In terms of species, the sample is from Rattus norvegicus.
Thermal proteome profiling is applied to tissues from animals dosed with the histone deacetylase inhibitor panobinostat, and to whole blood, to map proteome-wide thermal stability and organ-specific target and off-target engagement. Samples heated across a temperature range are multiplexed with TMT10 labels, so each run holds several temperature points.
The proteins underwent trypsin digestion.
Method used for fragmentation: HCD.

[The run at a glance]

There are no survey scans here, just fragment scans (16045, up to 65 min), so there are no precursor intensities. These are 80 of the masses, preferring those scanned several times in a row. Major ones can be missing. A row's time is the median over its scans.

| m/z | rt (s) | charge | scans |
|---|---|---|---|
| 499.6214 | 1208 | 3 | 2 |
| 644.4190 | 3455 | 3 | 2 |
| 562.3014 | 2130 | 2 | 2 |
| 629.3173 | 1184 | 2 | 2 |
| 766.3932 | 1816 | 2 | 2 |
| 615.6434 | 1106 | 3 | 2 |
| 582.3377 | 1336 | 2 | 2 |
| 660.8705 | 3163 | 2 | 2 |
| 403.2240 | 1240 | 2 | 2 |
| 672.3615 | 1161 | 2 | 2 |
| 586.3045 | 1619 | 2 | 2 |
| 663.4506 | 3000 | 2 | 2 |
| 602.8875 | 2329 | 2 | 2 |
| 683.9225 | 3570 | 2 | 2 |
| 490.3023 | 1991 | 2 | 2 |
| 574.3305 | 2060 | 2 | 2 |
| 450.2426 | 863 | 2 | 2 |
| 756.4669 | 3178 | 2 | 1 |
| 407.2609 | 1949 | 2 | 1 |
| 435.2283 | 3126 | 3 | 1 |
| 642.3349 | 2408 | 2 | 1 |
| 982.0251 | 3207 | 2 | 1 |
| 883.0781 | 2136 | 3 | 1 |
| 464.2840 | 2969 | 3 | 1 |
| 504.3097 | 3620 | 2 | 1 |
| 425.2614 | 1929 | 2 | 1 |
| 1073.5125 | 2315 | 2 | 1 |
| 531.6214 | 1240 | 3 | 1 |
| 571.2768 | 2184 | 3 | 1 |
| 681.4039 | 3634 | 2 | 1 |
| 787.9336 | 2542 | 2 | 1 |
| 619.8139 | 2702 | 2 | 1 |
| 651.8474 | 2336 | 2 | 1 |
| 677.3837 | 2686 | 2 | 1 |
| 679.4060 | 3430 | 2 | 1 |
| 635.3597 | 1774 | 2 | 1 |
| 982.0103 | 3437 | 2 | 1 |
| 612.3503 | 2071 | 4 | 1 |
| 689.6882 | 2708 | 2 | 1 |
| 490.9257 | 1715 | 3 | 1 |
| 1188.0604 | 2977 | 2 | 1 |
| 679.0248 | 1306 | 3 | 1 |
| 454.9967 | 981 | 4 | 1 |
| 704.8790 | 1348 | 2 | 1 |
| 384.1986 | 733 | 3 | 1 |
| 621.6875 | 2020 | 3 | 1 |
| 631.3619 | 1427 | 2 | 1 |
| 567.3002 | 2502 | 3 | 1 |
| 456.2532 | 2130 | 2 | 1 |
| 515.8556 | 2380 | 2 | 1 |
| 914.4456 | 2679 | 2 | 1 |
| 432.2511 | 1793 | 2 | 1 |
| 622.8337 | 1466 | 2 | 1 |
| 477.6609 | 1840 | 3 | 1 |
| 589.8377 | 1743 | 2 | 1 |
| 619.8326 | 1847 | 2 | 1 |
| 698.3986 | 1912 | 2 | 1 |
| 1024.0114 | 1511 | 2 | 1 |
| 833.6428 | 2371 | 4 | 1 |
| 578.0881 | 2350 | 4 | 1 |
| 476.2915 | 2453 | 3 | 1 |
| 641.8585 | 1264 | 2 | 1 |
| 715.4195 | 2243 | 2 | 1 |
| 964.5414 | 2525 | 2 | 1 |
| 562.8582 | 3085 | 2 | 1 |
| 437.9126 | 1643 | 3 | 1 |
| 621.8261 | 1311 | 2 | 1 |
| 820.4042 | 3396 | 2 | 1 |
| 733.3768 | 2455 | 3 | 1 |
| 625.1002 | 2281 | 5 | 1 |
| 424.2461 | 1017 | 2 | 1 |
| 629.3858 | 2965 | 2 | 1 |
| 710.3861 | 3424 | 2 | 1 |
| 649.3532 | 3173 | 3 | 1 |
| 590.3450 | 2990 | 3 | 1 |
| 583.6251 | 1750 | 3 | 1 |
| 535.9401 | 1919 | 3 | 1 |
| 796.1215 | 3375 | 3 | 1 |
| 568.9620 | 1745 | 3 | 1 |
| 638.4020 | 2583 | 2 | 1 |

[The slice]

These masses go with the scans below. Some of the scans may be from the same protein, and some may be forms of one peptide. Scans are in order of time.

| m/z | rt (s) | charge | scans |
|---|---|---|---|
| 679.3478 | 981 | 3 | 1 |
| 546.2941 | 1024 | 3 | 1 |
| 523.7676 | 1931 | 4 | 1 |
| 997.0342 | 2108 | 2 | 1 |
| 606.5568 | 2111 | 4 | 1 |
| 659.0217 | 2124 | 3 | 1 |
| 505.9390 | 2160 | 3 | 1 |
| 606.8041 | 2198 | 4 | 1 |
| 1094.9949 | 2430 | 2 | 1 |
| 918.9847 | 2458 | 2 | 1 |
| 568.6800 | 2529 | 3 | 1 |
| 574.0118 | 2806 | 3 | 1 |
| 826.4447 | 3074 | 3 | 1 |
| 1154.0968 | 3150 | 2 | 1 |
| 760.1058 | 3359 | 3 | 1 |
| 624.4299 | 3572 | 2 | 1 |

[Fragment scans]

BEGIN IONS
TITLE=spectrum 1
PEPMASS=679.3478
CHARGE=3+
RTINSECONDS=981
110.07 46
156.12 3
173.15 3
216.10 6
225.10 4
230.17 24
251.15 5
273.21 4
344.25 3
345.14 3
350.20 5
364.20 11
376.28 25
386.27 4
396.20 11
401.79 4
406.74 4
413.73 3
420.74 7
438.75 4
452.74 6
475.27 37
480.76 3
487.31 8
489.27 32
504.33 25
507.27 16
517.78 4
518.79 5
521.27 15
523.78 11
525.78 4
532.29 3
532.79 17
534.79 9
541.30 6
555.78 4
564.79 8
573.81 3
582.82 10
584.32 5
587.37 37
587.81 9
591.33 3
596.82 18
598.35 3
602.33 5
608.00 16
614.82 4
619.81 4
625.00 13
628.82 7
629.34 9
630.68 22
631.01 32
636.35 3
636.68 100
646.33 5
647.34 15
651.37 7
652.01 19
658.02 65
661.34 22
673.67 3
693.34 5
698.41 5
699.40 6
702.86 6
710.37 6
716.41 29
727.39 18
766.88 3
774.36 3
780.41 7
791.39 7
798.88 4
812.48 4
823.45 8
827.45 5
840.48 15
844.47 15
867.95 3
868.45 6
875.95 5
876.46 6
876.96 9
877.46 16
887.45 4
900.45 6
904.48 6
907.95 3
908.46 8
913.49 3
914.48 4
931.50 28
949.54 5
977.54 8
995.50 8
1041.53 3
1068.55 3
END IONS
Best match: [+229.1629]-RM[+15.9949]EELHSQEM[+15.9949]QK[+229.1629] (prob. 0.99)
From: Splicing factor proline and glutamine rich (Sfpq, A0ABZ3NND6)
Identified fragments: 658.02 = precursor-CH4SO^3 | 110.07 = imm. H | 587.37 = y3-CH4SO | 716.41 = y4-CH4SO | 931.50 = y6-CH4SO | 504.33 = y2 | 376.28 = y1 | 230.17 = whole tag | 727.39 = b4-CH4SO | 521.27 = b6^2 | 840.48 = b5-CH4SO | 844.47 = y5-CH4SO | 396.20 = b4^2 | 564.79 = b7^2 | 977.54 = b6-CH4SO | 908.46 = y5 | 487.31 = y2-NH3 | 995.50 = y6 | 780.41 = y4 | 651.37 = y3 | 791.39 = b4 | 628.82 = b8^2 | 904.48 = b5 | 452.74 = b5^2 | 693.34 = b9^2 | 887.45 = b5-NH3 | 619.81 = b8-H2O^2 | 555.78 = b7-H2O^2 | 614.82 = y8-NH3^2 | 386.27 = b1 | 1041.53 = b6 | 673.67 = precursor-NH3^3 | 598.35 = b3-CH4SO | 345.14 = internal-SQE | 774.36 = b4-NH3

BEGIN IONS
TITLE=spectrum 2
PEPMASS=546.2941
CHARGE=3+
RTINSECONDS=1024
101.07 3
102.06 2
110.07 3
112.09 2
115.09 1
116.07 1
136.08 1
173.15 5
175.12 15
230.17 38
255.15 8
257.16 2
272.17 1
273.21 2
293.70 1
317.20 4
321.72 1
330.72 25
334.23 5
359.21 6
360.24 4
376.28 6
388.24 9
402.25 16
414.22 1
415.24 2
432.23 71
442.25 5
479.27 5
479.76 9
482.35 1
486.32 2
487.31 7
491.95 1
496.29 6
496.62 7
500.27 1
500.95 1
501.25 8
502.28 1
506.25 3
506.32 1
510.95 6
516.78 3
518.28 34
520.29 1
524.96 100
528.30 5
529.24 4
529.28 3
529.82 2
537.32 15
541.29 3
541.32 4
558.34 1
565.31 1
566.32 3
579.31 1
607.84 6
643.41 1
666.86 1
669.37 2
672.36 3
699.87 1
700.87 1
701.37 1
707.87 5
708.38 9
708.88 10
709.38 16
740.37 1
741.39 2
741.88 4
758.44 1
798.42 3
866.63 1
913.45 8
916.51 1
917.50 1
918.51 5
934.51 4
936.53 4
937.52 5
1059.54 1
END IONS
Best match: [+229.1629]-EM[+15.9949]VQEDQK[+229.1629]R (prob. 0.90)
From: Golgi associated, gamma adaptin ear containing, ARF binding protein 1 (Gga1, A0A8I6GLY6)
Identified fragments: 524.96 = precursor-CH4SO^3 | 230.17 = whole tag | 330.72 = y3^2 | 175.12 = y1 | 388.24 = y4^2 | 913.45 = b6-CH4SO | 359.21 = b1 | 442.25 = b2-CH4SO | 541.32 = b3-CH4SO | 516.78 = y6^2 | 566.32 = y7^2 | 506.25 = b2 | 101.07 = imm. Q | 798.42 = b5-CH4SO | 112.09 = imm. R-NH3 | 102.06 = imm. E | 669.37 = b4-CH4SO | 758.44 = y4-NH3 | 643.41 = y3-NH3

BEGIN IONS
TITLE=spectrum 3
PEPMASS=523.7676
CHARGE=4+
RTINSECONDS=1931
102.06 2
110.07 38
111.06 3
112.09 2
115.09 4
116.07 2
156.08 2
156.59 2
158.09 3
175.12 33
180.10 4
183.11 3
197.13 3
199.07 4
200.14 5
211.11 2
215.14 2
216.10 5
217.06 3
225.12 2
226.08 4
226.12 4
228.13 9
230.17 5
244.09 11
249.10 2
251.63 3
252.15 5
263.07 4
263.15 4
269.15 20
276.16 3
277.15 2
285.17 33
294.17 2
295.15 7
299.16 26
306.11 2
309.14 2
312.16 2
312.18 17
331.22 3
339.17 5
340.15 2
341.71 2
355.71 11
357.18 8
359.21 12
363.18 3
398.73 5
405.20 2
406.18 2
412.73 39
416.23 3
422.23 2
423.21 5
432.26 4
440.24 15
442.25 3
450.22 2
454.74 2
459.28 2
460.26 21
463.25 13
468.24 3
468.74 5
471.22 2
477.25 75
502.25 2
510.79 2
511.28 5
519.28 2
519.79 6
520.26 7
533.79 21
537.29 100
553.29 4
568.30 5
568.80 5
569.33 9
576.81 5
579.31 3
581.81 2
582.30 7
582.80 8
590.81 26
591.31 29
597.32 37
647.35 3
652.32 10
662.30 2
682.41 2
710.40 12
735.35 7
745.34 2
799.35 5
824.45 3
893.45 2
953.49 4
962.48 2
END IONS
Best match: [+229.1629]-ETHLNELNIM[+15.9949]DPQHR (prob. 0.99)
From: SAM and SH3 domain containing 3 (Sash3, F7EM42)
Identified fragments: 537.29 = y4 | 477.25 = b6^2 | 412.73 = b5^2 | 110.07 = imm. H | 597.32 = b3 | 175.12 = y1 | 591.31 = b8^2 iso1 | 590.81 = b8^2 | 299.16 = b3^2 | 460.26 = b2 | 533.79 = b7^2 | 269.15 = y4^2 | 312.18 = y2 | 440.24 = y3 | 710.40 = b4 | 359.21 = b1 | 244.09 = internal-NE | 355.71 = b4^2 | 652.32 = y5 | 228.13 = internal-LN | 569.33 = a3 | 357.18 = internal-LNE | 582.80 = b8-NH3^2 iso1 | 295.15 = y2-NH3 | 735.35 = y6-CH4SO | 520.26 = y4-NH3 | 582.30 = b8-NH3^2 | 799.35 = y6 | 200.14 = internal-LN-CO | 423.21 = y3-NH3 | 468.74 = b6-NH3^2 | 339.17 = internal-LNE-H2O | 230.17 = whole tag | 216.10 = internal-NE-CO | 226.08 = internal-NE-H2O | 263.07 = internal-M[+15.9949]D | 432.26 = a2 | 226.12 = internal-PQ | 953.49 = b6 | 442.25 = b2-H2O | 363.18 = internal-PQH | 468.24 = b6-H2O^2 | 158.09 = y1-NH3 | 647.35 = b9^2 | 824.45 = b5 | 331.22 = a1 | 579.31 = b3-H2O | 682.41 = a4 | 962.48 = y8-CH4SO | 471.22 = internal-NELN | 519.28 = y4-H2O | 102.06 = imm. E | 112.09 = imm. R-NH3 | 156.59 = y2^2 | 581.81 = b8-H2O^2 | 422.23 = y3-H2O | 294.17 = y2-H2O

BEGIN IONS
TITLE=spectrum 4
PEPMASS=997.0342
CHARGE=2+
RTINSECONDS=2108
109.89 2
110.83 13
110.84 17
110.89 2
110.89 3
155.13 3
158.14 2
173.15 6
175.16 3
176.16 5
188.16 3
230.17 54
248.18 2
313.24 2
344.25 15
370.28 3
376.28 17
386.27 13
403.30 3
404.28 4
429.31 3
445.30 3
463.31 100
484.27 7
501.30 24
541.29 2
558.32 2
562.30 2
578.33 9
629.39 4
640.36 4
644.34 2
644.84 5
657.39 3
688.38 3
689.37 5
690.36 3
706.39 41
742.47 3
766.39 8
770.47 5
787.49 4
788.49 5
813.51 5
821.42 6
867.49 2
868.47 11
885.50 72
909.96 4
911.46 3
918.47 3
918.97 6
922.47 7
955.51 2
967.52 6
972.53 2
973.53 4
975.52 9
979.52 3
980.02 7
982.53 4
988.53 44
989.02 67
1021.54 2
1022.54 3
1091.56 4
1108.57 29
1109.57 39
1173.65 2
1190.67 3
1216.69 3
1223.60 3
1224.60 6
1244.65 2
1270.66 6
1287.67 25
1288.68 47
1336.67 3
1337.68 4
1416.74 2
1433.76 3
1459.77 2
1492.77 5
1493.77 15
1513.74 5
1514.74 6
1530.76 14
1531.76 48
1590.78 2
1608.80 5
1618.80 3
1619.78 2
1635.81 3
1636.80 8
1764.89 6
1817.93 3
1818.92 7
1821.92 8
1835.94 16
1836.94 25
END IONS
Best match: [+229.1629]-RDGVLDSVTDQDSK[+229.1629] (prob. 0.99)
From: Ig-like domain-containing protein (B2RZB2)
Identified fragments: 463.31 = y2 | 885.50 = b6 | 230.17 = whole tag | 706.39 = y4 | 1109.57 = y8 iso1 | 1108.57 = y8 | 1287.67 = b10 | 501.30 = b2 | 376.28 = y1 | 1530.76 = b12 | 386.27 = b1 | 868.47 = b6-NH3 | 578.33 = y3 | 484.27 = b2-NH3 | 922.47 = y6 | 821.42 = y5 | 1514.74 = b12-NH3 iso1 | 689.37 = y4-NH3 | 770.47 = b5 | 1492.77 = y12 | 1513.74 = b12-NH3 | 1337.68 = y10 iso1 | 640.36 = b4-NH3 | 629.39 = a4 | 688.38 = y4-H2O | 1336.67 = y10 | 1223.60 = y9 | 742.47 = a5 | 657.39 = b4 | 445.30 = y2-H2O | 541.29 = b3-NH3 | 644.34 = b10^2 | 972.53 = b7 | 1021.54 = y7 | 558.32 = b3 | 955.51 = b7-NH3 | 867.49 = b6-H2O

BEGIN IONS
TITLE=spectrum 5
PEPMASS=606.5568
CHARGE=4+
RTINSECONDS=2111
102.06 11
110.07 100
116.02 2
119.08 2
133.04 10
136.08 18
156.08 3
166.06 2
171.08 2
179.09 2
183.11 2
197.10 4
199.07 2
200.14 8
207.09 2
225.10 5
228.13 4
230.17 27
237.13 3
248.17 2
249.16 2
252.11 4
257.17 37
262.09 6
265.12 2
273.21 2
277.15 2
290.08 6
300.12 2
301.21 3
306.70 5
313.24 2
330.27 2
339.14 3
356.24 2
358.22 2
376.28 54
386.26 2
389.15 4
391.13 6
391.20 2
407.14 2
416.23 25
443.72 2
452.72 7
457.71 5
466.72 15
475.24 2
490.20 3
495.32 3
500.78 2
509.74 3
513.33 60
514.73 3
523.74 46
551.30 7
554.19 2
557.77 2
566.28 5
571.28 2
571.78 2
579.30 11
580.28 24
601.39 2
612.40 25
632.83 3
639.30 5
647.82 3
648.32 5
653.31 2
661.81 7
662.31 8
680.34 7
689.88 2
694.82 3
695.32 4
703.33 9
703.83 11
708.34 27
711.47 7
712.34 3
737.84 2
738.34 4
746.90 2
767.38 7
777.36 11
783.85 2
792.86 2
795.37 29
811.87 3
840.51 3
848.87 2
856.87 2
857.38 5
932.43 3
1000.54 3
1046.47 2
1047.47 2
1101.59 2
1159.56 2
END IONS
Best match: [+229.1629]-ADYESHNLYTC[+57.0215]EVVHK[+229.1629] (prob. 0.99)
From: Ig-like domain-containing protein (B2RZB2)
Identified fragments: 110.07 = imm. H | 513.33 = y2 | 376.28 = y1 | 523.74 = b7^2 | 257.17 = y2^2 | 795.37 = b5 | 708.34 = b4 | 230.17 = whole tag | 612.40 = y3 | 416.23 = b2 | 580.28 = b8^2 | 136.08 = imm. Y | 466.72 = b6^2 | 579.30 = b3 | 703.83 = b10-H2O^2 iso1 | 777.36 = b5-H2O | 102.06 = imm. E | 133.04 = imm. C(cam) | 703.33 = b10-H2O^2 | 662.31 = b9^2 iso1 | 200.14 = internal-NL-CO | 661.81 = b9^2 | 711.47 = y4 | 767.38 = a5 | 680.34 = a4 | 551.30 = y7^2 | 262.09 = internal-TC[+57.0215] | 391.13 = internal-TC[+57.0215]E | 290.08 = internal-C[+57.0215]E | 457.71 = b6-H2O^2 | 857.38 = b12^2 iso1 | 306.70 = y3^2 | 225.10 = internal-SH | 228.13 = internal-NL | 252.11 = internal-HN | 197.10 = internal-SH-CO | 389.15 = internal-C[+57.0215]EV | 514.73 = b7-H2O^2 | 932.43 = b6 | 632.83 = y8^2 | 490.20 = internal-TC[+57.0215]EV | 840.51 = y5 | 237.13 = internal-VH | 301.21 = b1 | 339.14 = internal-SHN | 495.32 = y2-H2O | 1000.54 = y6 | 712.34 = b10^2 | 856.87 = b12^2 | 391.20 = internal-NLY | 1101.59 = y7 | 653.31 = b9-NH3^2 | 249.16 = internal-LY-CO | 1046.47 = b7 | 1047.47 = b7 iso1 | 265.12 = internal-YT | 554.19 = internal-YTC[+57.0215]E | 500.78 = y6^2 | 571.78 = b8-H2O^2 iso1 | 273.21 = a1 | 783.85 = b11-NH3^2 | 207.09 = internal-SH-H2O | 1159.56 = b8 | 571.28 = b8-H2O^2 | 356.24 = y4^2 | 277.15 = internal-LY

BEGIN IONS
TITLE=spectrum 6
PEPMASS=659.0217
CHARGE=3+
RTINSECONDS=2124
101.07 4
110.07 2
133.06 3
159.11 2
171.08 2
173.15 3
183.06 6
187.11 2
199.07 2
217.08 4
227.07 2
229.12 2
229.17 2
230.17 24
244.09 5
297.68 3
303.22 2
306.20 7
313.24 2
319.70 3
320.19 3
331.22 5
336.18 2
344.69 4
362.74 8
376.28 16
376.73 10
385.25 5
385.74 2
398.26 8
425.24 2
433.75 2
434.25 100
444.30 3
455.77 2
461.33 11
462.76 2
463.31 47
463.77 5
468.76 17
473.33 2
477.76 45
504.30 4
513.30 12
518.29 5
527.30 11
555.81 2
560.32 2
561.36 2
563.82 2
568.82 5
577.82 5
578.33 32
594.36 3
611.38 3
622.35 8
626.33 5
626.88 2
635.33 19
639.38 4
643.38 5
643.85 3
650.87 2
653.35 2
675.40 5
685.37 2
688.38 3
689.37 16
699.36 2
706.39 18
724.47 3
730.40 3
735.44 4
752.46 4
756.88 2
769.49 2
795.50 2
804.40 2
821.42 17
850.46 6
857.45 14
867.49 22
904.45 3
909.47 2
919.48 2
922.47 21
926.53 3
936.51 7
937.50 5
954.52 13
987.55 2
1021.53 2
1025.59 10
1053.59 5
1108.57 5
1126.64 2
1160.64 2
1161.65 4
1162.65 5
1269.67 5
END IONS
Compared with scan 4, the neutral mass is about 18.01 Da lighter. Recurring here: scan 4's y1, y2, y3, y4, y5, y6, y7 and y8. Moved by the same mass: scan 4's b4 to 639.38, b5 to 752.46, b6 to 867.49, b7 to 954.52, b10 to 1269.67.
Best match: [+229.1629]-RD[-18.0106]GVLDSVTDQDSK[+229.1629] (prob. 0.85)
From: Ig-like domain-containing protein (B2RZB2)
Identified fragments: 434.25 = b6^2 | 463.31 = y2 | 477.76 = b7^2 | 578.33 = y3 | 230.17 = whole tag | 867.49 = b6 | 922.47 = y6 | 635.33 = b10^2 | 706.39 = y4 | 821.42 = y5 | 468.76 = b7-H2O^2 | 376.28 = y1 | 689.37 = y4-NH3 | 954.52 = b7 | 527.30 = b8^2 | 1025.59 = a8 | 376.73 = b5^2 | 622.35 = b4-NH3 | 936.51 = b7-H2O | 850.46 = b6-NH3 | 518.29 = b8-H2O^2 | 568.82 = b9-H2O^2 | 1108.57 = y8 | 626.33 = b10-H2O^2 | 1269.67 = b10 | 937.50 = b7-NH3 | 1053.59 = b8 | 244.09 = internal-DQ | 577.82 = b9^2 | 639.38 = b4 | 101.07 = imm. Q | 344.69 = y4-H2O^2 | 217.08 = internal-TD | 735.44 = b5-NH3 | 752.46 = b5 | 611.38 = a4 | 724.47 = a5 | 320.19 = b4^2 | 688.38 = y4-H2O | 926.53 = a7 | 904.45 = y6-H2O | 159.11 = internal-SV-CO | 699.36 = b11^2 | 653.35 = precursor-NH3^3 | 560.32 = y3-H2O | 804.40 = y5-NH3 | 756.88 = b12^2 | 229.12 = internal-LD | 187.11 = internal-SV | 1021.53 = y7 | 199.07 = internal-TD-H2O | 425.24 = b6-H2O^2

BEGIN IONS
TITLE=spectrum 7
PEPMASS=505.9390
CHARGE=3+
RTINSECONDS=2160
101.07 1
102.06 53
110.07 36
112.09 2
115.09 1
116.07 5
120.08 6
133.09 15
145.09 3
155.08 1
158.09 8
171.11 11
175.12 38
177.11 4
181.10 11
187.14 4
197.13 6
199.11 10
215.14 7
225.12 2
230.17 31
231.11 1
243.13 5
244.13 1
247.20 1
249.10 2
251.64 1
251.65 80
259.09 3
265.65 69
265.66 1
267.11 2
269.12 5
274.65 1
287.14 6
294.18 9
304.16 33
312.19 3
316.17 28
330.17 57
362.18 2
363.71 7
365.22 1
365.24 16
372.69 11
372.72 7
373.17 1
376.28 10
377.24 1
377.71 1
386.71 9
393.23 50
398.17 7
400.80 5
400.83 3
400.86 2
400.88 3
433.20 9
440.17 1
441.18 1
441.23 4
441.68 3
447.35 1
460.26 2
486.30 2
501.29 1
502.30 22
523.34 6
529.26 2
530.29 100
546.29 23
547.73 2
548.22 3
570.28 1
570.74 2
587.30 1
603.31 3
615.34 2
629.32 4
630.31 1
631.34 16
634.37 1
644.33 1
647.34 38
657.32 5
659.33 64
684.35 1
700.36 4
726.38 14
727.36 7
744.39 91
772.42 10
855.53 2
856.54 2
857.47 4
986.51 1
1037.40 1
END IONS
Best match: [+229.1629]-YHELPTLEER (prob. 0.99)
From: Nectin cell adhesion molecule 2 (Nectin2, Q5FVC5)
Identified fragments: 530.29 = b2 | 744.39 = y6 | 265.65 = b2^2 | 659.33 = b3 | 330.17 = b3^2 | 102.06 = imm. E | 393.23 = b1 | 647.34 = y5 | 175.12 = y1 | 110.07 = imm. H | 304.16 = y2 | 230.17 = whole tag | 546.29 = y4 | 502.30 = a2 | 365.24 = a1 | 631.34 = a3 | 726.38 = y6-H2O | 171.11 = internal-PT-CO | 181.10 = internal-PT-H2O | 372.69 = y6^2 | 199.11 = internal-PT | 772.42 = b4 | 386.71 = b4^2 | 294.18 = internal-LPT-H2O | 433.20 = y3 | 158.09 = y1-NH3 | 727.36 = y6-NH3 | 215.14 = internal-TL | 287.14 = y2-NH3 | 197.13 = internal-TL-H2O | 243.13 = internal-EL | 187.14 = internal-TL-CO | 857.47 = y7 | 441.23 = internal-ELPT | 629.32 = y5-H2O | 312.19 = internal-LPT | 259.09 = internal-EE | 249.10 = internal-HE-H2O | 529.26 = y4-NH3 | 112.09 = imm. R-NH3 | 267.11 = internal-HE | 225.12 = internal-EL-H2O | 570.28 = internal-PTLEE | 986.51 = y8 | 630.31 = y5-NH3 | 377.71 = b4-H2O^2

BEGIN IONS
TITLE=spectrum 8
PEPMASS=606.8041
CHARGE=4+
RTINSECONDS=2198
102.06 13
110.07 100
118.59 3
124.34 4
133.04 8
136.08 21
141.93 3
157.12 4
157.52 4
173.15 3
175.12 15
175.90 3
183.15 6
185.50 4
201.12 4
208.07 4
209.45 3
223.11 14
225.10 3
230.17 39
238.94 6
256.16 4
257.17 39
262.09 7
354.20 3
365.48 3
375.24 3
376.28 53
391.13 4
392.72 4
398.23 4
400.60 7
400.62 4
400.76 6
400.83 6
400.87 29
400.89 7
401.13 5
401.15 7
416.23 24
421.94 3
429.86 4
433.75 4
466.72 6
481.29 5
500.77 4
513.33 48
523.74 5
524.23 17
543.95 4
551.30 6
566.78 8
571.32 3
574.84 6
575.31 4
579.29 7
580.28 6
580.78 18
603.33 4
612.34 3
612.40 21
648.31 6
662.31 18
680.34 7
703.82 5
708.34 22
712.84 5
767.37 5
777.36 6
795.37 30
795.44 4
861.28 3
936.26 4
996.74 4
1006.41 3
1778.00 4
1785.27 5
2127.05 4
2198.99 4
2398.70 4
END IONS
Relative to scan 5, the neutral mass is about 0.99 Da heavier. Recurring here: that scan's b5, b6^2, y1, y2, y2^2, y3, y6^2 and y7^2. Shifted by that mass, divided by the ion's charge: that scan's b7^2 to 524.23, b8^2 to 580.78, b9^2 to 662.31, b10^2 to 712.84.
Best match: [+229.1629]-ADYESHN[+0.9840]LYTC[+57.0215]EVVHK[+229.1629] (prob. 0.95)
From: Ig-like domain-containing protein (B2RZB2)
Identified fragments: 110.07 = imm. H | 376.28 = y1 | 513.33 = y2 | 230.17 = whole tag | 257.17 = y2^2 | 795.37 = b5 | 416.23 = b2 | 708.34 = b4 | 136.08 = imm. Y | 612.40 = y3 | 580.78 = b8^2 | 662.31 = b9^2 | 524.23 = b7^2 | 102.06 = imm. E | 133.04 = imm. C(cam) | 579.29 = b3 | 680.34 = a4 | 262.09 = internal-TC[+57.0215] | 777.36 = b5-H2O | 551.30 = y7^2 | 466.72 = b6^2 | 712.84 = b10^2 | 767.37 = a5 | 703.82 = b10-H2O^2 | 500.77 = y6^2 | 391.13 = internal-TC[+57.0215]E | 543.95 = y11^3 | 225.10 = internal-SH

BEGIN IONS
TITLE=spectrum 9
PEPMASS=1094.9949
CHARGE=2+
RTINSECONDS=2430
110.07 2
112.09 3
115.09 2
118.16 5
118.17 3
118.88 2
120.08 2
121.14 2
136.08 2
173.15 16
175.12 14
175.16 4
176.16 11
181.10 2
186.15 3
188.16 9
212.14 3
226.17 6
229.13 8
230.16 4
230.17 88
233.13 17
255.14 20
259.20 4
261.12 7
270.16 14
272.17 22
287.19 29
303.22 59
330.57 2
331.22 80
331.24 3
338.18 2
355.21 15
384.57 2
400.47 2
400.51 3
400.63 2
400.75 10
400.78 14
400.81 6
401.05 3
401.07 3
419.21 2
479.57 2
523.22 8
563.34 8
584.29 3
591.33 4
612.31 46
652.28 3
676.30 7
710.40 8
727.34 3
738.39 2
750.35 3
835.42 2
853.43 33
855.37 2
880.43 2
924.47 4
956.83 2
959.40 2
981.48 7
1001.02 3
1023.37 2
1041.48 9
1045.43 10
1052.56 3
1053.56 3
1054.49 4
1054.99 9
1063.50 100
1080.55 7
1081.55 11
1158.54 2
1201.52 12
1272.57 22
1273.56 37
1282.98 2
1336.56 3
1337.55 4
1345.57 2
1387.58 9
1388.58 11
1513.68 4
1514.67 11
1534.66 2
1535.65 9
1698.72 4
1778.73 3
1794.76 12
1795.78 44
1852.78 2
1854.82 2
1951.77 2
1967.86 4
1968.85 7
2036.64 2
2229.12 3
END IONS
Best match: [+229.1629]-TPYFDAGVSC[+57.0215]ADQEM[+15.9949]PR (prob. 0.99)
From: Nectin cell adhesion molecule 2 (Nectin2, Q5FVC5)
Identified fragments: 230.17 = whole tag | 331.22 = b1 | 303.22 = a1 | 612.31 = y5-CH4SO | 853.43 = b5 | 272.17 = y2 | 1272.57 = y12-CH4SO | 255.14 = y2-NH3 | 355.21 = y3-CH4SO | 175.12 = y1 | 1201.52 = y11-CH4SO | 1045.43 = y9-CH4SO | 523.22 = internal-PYFD | 710.40 = a4 | 563.34 = a3 | 981.48 = b7 | 676.30 = y5 | 1080.55 = b8 | 924.47 = b6 | 591.33 = b3 | 1337.55 = y12 iso1 | 1513.68 = b12 | 1053.56 = a8 iso1 | 1052.56 = a8 | 112.09 = imm. R-NH3 | 727.34 = y6-CH4SO | 1336.56 = y12 | 1534.66 = y14-CH4SO | 738.39 = b4 | 120.08 = imm. F | 835.42 = b5-H2O | 136.08 = imm. Y | 419.21 = y3

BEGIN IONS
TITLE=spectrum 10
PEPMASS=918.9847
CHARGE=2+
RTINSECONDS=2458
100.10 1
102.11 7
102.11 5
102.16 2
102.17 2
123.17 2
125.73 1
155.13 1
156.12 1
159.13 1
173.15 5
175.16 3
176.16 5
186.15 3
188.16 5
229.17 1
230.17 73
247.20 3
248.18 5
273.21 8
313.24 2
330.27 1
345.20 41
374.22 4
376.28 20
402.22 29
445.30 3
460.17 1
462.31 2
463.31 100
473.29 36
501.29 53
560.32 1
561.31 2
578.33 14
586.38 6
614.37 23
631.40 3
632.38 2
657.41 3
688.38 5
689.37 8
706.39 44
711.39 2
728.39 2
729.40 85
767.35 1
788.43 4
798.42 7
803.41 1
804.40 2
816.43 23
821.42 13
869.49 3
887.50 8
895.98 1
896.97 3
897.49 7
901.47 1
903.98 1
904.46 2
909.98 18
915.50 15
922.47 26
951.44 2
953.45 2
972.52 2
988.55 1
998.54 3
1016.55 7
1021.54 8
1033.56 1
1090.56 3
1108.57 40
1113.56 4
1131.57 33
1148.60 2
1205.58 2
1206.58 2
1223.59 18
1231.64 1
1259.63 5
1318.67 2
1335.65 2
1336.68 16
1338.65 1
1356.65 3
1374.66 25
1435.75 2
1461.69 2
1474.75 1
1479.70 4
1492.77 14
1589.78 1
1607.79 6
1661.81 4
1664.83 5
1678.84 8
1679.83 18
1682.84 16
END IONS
Compared with scan 4, the neutral mass is about 156.10 Da lighter. The peaks in common include that scan's y4, y5, y6, y7, y8, y9, y10 and y12. Shifted by that mass: that scan's b2 to 345.20 (b1 here), b3 to 402.22 (b2 here), b4 to 501.29 (b3 here), b5 to 614.37 (b4 here), b6 to 729.40 (b5 here).
Best match: [+229.1629]-DGVLDSVTDQDSK[+229.1629] (prob. 0.99)
From: Ig-like domain-containing protein (B2RZB2)
Identified fragments: 463.31 = y2 | 729.40 = b5 | 230.17 = whole tag | 501.29 = b3 | 706.39 = y4 | 345.20 = b1 | 1108.57 = y8 | 473.29 = a3 | 1131.57 = b9 | 402.22 = b2 | 922.47 = y6 | 1374.66 = b11 | 816.43 = b6 | 614.37 = b4 | 376.28 = y1 | 909.98 = precursor-H2O^2 | 1223.59 = y9 | 1336.68 = y10 | 915.50 = b7 | 1492.77 = y12 | 578.33 = y3 | 821.42 = y5 | 1021.54 = y7 | 887.50 = a7 | 689.37 = y4-NH3 | 1016.55 = b8 | 897.49 = b7-H2O | 798.42 = b6-H2O | 586.38 = a4 | 1259.63 = b10 | 688.38 = y4-H2O | 374.22 = a2 | 788.43 = a6 | 1113.56 = b9-H2O | 1090.56 = y8-H2O | 998.54 = b8-H2O | 445.30 = y2-H2O | 1356.65 = b11-H2O | 1206.58 = y9-NH3 | 1461.69 = b12 | 1205.58 = y9-H2O | 904.46 = y6-H2O | 1435.75 = y11 | 804.40 = y5-NH3 | 561.31 = y3-NH3 | 1318.67 = y10-H2O | 711.39 = b5-H2O | 1474.75 = y12-H2O | 560.32 = y3-H2O | 460.17 = internal-TDQD | 1231.64 = a10 | 803.41 = y5-H2O | 988.55 = a8

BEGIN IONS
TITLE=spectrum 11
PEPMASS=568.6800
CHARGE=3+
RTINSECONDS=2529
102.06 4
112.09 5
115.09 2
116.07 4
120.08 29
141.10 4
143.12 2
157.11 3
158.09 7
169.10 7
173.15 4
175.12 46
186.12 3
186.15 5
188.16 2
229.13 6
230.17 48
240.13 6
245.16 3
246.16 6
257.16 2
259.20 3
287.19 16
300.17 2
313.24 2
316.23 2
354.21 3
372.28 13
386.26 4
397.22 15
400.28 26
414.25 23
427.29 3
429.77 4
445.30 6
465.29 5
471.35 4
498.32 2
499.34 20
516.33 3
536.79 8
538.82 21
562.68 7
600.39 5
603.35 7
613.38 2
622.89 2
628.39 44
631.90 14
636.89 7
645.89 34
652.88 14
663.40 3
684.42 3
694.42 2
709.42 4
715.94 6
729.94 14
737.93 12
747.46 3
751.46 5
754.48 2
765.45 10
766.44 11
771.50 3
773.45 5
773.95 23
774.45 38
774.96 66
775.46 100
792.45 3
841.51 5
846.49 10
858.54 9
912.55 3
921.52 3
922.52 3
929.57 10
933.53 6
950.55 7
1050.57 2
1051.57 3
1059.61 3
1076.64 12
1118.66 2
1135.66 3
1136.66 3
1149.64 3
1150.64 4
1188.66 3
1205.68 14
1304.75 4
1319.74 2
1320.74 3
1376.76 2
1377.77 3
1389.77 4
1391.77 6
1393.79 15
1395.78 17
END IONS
Best match: [+229.1629]-GIVEFASK[+229.1629]PAAR (prob. 0.99)
From: Splicing factor proline and glutamine rich (Sfpq, A0ABZ3NND6)
Identified fragments: 775.46 = b5 | 230.17 = whole tag | 175.12 = y1 | 628.39 = b4 | 645.89 = b8^2 | 120.08 = imm. F | 400.28 = b2 | 414.25 = y4 | 538.82 = y8^2 | 499.34 = b3 | 287.19 = b1 | 397.22 = y4-NH3 | 1205.68 = y9 | 652.88 = y10^2 | 729.94 = b10^2 | 372.28 = a2 | 1076.64 = y8 | 765.45 = b11^2 | 846.49 = b6 | 929.57 = y7 | 858.54 = y6 | 158.09 = y1-NH3 | 562.68 = precursor-H2O^3 | 603.35 = y9^2 | 169.10 = internal-PA | 636.89 = b8-H2O^2 | 933.53 = b7 | 246.16 = y2 | 445.30 = internal-SK[+229.1629] | 240.13 = internal-PAA | 229.13 = y2-NH3 | 600.39 = a4 | 112.09 = imm. R-NH3 | 465.29 = y7^2 | 841.51 = y6-NH3 | 709.42 = y11^2 | 1304.75 = y10 | 429.77 = y6^2 | 102.06 = imm. E | 386.26 = y5^2 | 471.35 = a3 | 141.10 = internal-PA-CO | 1188.66 = y9-NH3 | 1059.61 = y8-NH3 | 427.29 = internal-SK[+229.1629]-H2O | 747.46 = a5 | 157.11 = y1-H2O | 771.50 = y5 | 663.40 = internal-FASK[+229.1629] | 259.20 = a1 | 516.33 = internal-ASK[+229.1629] | 912.55 = y7-NH3 | 613.38 = internal-ASK[+229.1629]P | 754.48 = y5-NH3 | 694.42 = b9^2 | 300.17 = y3-NH3 | 498.32 = internal-ASK[+229.1629]-H2O

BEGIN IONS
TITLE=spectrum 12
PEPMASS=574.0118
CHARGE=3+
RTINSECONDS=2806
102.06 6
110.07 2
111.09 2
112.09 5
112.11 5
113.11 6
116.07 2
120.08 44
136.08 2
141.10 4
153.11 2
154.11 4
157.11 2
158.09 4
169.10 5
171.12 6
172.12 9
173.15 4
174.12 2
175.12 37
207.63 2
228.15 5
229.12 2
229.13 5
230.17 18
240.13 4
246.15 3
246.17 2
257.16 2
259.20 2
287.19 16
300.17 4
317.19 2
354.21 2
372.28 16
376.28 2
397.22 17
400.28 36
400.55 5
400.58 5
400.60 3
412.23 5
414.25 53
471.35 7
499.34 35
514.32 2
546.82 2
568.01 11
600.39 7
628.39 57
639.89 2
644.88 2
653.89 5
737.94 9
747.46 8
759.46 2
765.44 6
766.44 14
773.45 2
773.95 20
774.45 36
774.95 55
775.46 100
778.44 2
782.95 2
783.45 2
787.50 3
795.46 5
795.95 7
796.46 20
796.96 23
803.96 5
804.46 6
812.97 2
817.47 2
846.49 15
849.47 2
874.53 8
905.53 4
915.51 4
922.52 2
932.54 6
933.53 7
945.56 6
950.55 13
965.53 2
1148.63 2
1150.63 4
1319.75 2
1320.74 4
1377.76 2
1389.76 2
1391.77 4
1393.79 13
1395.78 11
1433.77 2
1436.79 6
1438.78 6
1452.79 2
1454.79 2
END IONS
Relative to scan 11, this peptide measures about 16.00 Da heavier. Shared peaks include scan 11's b2, b3, b4, b5, b6, b7, y1 and y2. Moved by the same mass, divided by the ion's charge: that scan's b10^2 to 737.94, b11^2 to 773.45, y5 to 787.50, y6 to 874.53, y7 to 945.56.
Best match: [+229.1629]-GIVEFASK[+229.1629]P[+15.9949]AAR (prob. 0.65)
From: Splicing factor proline and glutamine rich (Sfpq, A0ABZ3NND6), if the peptide is right
Identified fragments: 775.46 = b5 | 628.39 = b4 | 120.08 = imm. F | 175.12 = y1 | 400.28 = b2 | 499.34 = b3 | 230.17 = whole tag | 287.19 = b1 | 372.28 = a2 | 846.49 = b6 | 568.01 = precursor-H2O^3 | 737.94 = b10^2 | 747.46 = a5 | 874.53 = y6 | 600.39 = a4 | 471.35 = a3 | 933.53 = b7 | 945.56 = y7 | 102.06 = imm. E | 412.23 = y4-H2O | 229.13 = y2-NH3 | 112.09 = imm. R-NH3 | 1320.74 = y10 | 158.09 = y1-NH3 | 300.17 = y3-NH3 | 905.53 = a7 | 915.51 = b7-H2O | 246.15 = y2 | 787.50 = y5 | 546.82 = y8^2 | 773.45 = b11^2 | 229.12 = internal-VE | 157.11 = y1-H2O | 259.20 = a1 | 317.19 = y3

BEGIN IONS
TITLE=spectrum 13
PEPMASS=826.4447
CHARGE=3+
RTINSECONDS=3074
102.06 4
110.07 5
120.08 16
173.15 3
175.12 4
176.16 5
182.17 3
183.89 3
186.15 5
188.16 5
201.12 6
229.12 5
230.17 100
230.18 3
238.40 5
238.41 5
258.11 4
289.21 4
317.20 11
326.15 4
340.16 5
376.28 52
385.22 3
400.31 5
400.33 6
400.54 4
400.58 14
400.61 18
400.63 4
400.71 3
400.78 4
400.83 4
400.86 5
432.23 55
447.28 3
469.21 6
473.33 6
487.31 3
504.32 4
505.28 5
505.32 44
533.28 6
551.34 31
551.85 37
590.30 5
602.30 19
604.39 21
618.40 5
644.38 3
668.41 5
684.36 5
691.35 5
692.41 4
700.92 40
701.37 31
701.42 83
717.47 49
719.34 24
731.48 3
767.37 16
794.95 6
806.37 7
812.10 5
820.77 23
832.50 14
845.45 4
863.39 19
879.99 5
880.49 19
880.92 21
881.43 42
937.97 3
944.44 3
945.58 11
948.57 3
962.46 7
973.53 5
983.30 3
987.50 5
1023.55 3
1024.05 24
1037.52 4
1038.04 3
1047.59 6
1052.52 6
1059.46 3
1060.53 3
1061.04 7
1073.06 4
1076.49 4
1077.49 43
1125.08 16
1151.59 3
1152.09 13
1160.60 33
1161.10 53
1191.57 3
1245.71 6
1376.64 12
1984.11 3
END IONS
Best match: [+229.1629]-SDTGESGVDLADRLDLVEK[+229.1629] (prob. 0.99)
From: Extracellular superoxide dismutase [Cu-Zn] (Sod3, Q08420)
Identified fragments: 230.17 = whole tag | 432.23 = b2 | 376.28 = y1 | 717.47 = y4 | 505.32 = y2 | 1077.49 = b9 | 881.43 = b15^2 iso1 | 700.92 = y10^2 | 551.85 = y7^2 iso1 | 551.34 = y7^2 | 719.34 = b5 | 820.77 = precursor-NH3^3 | 604.39 = y3 | 880.92 = b15^2 | 863.39 = b7 | 832.50 = y5 | 1376.64 = b12 | 945.58 = y6 | 317.20 = b1 | 962.46 = b8 | 806.37 = b6 | 533.28 = b3 | 201.12 = internal-DL-CO | 505.28 = a3 | 879.99 = y14^2 | 691.35 = a5 | 229.12 = internal-DL | 590.30 = b4 | 289.21 = a1 | 102.06 = imm. E | 487.31 = y2-H2O | 644.38 = y9^2 | 385.22 = internal-DRL | 1023.55 = y17^2 | 944.44 = b8-H2O

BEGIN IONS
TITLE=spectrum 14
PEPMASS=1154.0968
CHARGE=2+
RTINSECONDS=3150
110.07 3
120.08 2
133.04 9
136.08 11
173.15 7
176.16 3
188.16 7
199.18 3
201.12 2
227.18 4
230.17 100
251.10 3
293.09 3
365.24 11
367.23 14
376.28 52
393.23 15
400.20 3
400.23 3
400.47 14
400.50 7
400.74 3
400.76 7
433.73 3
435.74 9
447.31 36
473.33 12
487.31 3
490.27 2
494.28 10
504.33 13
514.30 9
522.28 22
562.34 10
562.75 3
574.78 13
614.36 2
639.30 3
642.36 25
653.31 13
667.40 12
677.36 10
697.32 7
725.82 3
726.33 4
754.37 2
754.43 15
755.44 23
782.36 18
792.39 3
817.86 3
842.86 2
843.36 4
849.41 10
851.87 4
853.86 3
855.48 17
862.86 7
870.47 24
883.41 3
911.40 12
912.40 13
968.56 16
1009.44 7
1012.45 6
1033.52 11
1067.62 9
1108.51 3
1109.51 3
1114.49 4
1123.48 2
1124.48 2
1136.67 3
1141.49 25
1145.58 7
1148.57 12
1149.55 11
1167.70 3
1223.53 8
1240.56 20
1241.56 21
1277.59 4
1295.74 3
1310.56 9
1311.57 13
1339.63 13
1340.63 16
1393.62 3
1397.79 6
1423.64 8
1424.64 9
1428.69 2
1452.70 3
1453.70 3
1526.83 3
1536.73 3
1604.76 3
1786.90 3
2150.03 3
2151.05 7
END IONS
Best match: [+229.1629]-YEMEETEVVITSYQK[+229.1629] (prob. 0.99)
From: Non-muscle caldesmon (Cald1, Q62736)
Identified fragments: 230.17 = whole tag | 376.28 = y1 | 1141.49 = b7 | 522.28 = b2 | 1241.56 = b8 iso1 | 1240.56 = b8 | 782.36 = b4 | 855.48 = y5 | 968.56 = y6 | 1340.63 = b9 iso1 | 754.43 = y4 | 393.23 = b1 | 912.40 = b5 iso1 | 504.33 = y2 | 653.31 = b3 | 1339.63 = b9 | 911.40 = b5 | 667.40 = y3 | 365.24 = a1 | 136.08 = imm. Y | 494.28 = a2 | 1067.62 = y7 | 1145.58 = precursor-NH3^2 | 1012.45 = b6 | 1453.70 = b10 iso1 | 1452.70 = b10 | 1295.74 = y9 | 487.31 = y2-NH3 | 883.41 = a5 | 1124.48 = b7-H2O iso1 | 754.37 = a4 | 1123.48 = b7-H2O

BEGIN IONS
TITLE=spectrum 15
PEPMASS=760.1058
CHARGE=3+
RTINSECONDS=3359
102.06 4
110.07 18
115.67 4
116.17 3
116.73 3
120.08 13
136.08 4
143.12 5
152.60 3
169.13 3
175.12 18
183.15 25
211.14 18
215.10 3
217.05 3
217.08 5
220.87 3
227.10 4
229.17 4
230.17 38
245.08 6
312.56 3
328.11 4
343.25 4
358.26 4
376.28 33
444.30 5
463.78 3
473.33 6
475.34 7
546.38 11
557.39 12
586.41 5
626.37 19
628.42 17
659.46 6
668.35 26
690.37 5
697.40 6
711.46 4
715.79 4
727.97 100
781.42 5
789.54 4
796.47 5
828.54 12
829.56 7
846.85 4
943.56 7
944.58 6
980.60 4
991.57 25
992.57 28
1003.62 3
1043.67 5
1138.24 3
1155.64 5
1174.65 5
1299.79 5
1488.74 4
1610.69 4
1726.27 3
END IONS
Best match: [+229.1629]-TLLATVDETIPILPASTHR picked at isotope +1 (prob. 0.99)
From: Focal adhesion kinase 1 (Ptk2, O35346)
Identified fragments: 230.17 = whole tag | 992.57 = y9 iso1 | 668.35 = y6 | 991.57 = y9 | 175.12 = y1 | 110.07 = imm. H | 628.42 = b4 | 557.39 = b3 | 828.54 = b6 | 943.56 = b7 | 1155.64 = b9-H2O | 781.42 = y7 | 444.30 = b2 | 711.46 = b5-H2O | 102.06 = imm. E

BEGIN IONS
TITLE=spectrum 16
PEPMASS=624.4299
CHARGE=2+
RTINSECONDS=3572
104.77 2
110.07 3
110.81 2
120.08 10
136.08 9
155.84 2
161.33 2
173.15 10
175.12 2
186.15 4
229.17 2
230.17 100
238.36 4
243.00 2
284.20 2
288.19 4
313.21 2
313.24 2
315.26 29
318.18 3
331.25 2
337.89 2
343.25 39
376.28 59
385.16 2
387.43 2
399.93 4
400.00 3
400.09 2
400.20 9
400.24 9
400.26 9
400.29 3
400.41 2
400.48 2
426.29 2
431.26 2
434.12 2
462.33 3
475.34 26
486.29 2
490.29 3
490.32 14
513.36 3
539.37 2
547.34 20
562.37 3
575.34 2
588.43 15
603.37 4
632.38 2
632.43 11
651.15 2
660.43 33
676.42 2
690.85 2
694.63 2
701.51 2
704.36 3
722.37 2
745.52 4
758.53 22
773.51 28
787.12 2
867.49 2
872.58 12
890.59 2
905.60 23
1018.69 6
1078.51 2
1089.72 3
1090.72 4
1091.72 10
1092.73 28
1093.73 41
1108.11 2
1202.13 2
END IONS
Best match: [+229.1629]-LFGLLVK[+229.1629] (prob. 0.99)
From: E3 ubiquitin-protein ligase HUWE1 (Huwe1, P51593) (or a close relative)
Identified fragments: 230.17 = whole tag | 376.28 = y1 | 343.25 = b1 | 660.43 = b4 | 315.26 = a1 | 773.51 = b5 | 475.34 = y2 | 905.60 = y6 | 758.53 = y5 | 547.34 = b3 | 588.43 = y3 | 490.32 = b2 | 872.58 = b6 | 632.43 = a4 | 120.08 = imm. F | 745.52 = a5 | 462.33 = a2 | 318.18 = internal-FGL | 701.51 = y4 | 431.26 = internal-FGLL | 284.20 = internal-GLL

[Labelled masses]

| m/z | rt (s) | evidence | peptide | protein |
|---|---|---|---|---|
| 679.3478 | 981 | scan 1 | [+229.1629]-RM[+15.9949]EELHSQEM[+15.9949]QK[+229.1629] | Sfpq |
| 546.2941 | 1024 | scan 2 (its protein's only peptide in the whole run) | [+229.1629]-EM[+15.9949]VQEDQK[+229.1629]R | Gga1 (rests on one peptide) |
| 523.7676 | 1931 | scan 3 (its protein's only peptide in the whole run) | [+229.1629]-ETHLNELNIM[+15.9949]DPQHR | Sash3 (rests on one peptide) |
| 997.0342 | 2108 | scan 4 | [+229.1629]-RDGVLDSVTDQDSK[+229.1629] | Ig-like domain-containing protein (B2RZB2) |
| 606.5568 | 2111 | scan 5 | [+229.1629]-ADYESHNLYTC[+57.0215]EVVHK[+229.1629] | Ig-like domain-containing protein (B2RZB2) |
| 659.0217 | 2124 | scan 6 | [+229.1629]-RD[-18.0106]GVLDSVTDQDSK[+229.1629] | Ig-like domain-containing protein (B2RZB2) |
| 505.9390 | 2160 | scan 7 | [+229.1629]-YHELPTLEER | Nectin2 |
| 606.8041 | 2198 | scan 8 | [+229.1629]-ADYESHN[+0.9840]LYTC[+57.0215]EVVHK[+229.1629] | Ig-like domain-containing protein (B2RZB2) |
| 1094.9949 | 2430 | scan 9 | [+229.1629]-TPYFDAGVSC[+57.0215]ADQEM[+15.9949]PR | Nectin2 |
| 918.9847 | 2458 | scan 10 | [+229.1629]-DGVLDSVTDQDSK[+229.1629] | Ig-like domain-containing protein (B2RZB2) |
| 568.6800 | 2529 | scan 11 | [+229.1629]-GIVEFASK[+229.1629]PAAR | Sfpq |
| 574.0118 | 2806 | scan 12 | [+229.1629]-GIVEFASK[+229.1629]P[+15.9949]AAR (uncertain) | Sfpq, if the peptide is right |
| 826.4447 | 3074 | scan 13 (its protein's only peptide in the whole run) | [+229.1629]-SDTGESGVDLADRLDLVEK[+229.1629] | Sod3 (rests on one peptide) |
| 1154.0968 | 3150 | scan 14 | [+229.1629]-YEMEETEVVITSYQK[+229.1629] | Cald1 |
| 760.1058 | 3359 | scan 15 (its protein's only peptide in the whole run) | [+229.1629]-TLLATVDETIPILPASTHR picked at isotope +1 | Ptk2 (rests on one peptide) |
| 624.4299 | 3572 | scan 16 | [+229.1629]-LFGLLVK[+229.1629] | Huwe1 (or a close relative) |

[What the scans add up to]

- Scans 1 and 11: 2 peptides of Splicing factor proline and glutamine rich (Sfpq, A0ABZ3NND6). These scans cover residues 427-438 and 561-572 of its 720 residues. Scan 12 may belong here too.
- Scans 4, 5, 6, 8 and 10: 3 peptides of Ig-like domain-containing protein (B2RZB2). These scans cover residues 175-188 and 203-218 of its 233 residues.
- Scans 7 and 9: 2 peptides of Nectin cell adhesion molecule 2 (Nectin2, Q5FVC5). These scans cover residues 428-454 of its 530 residues.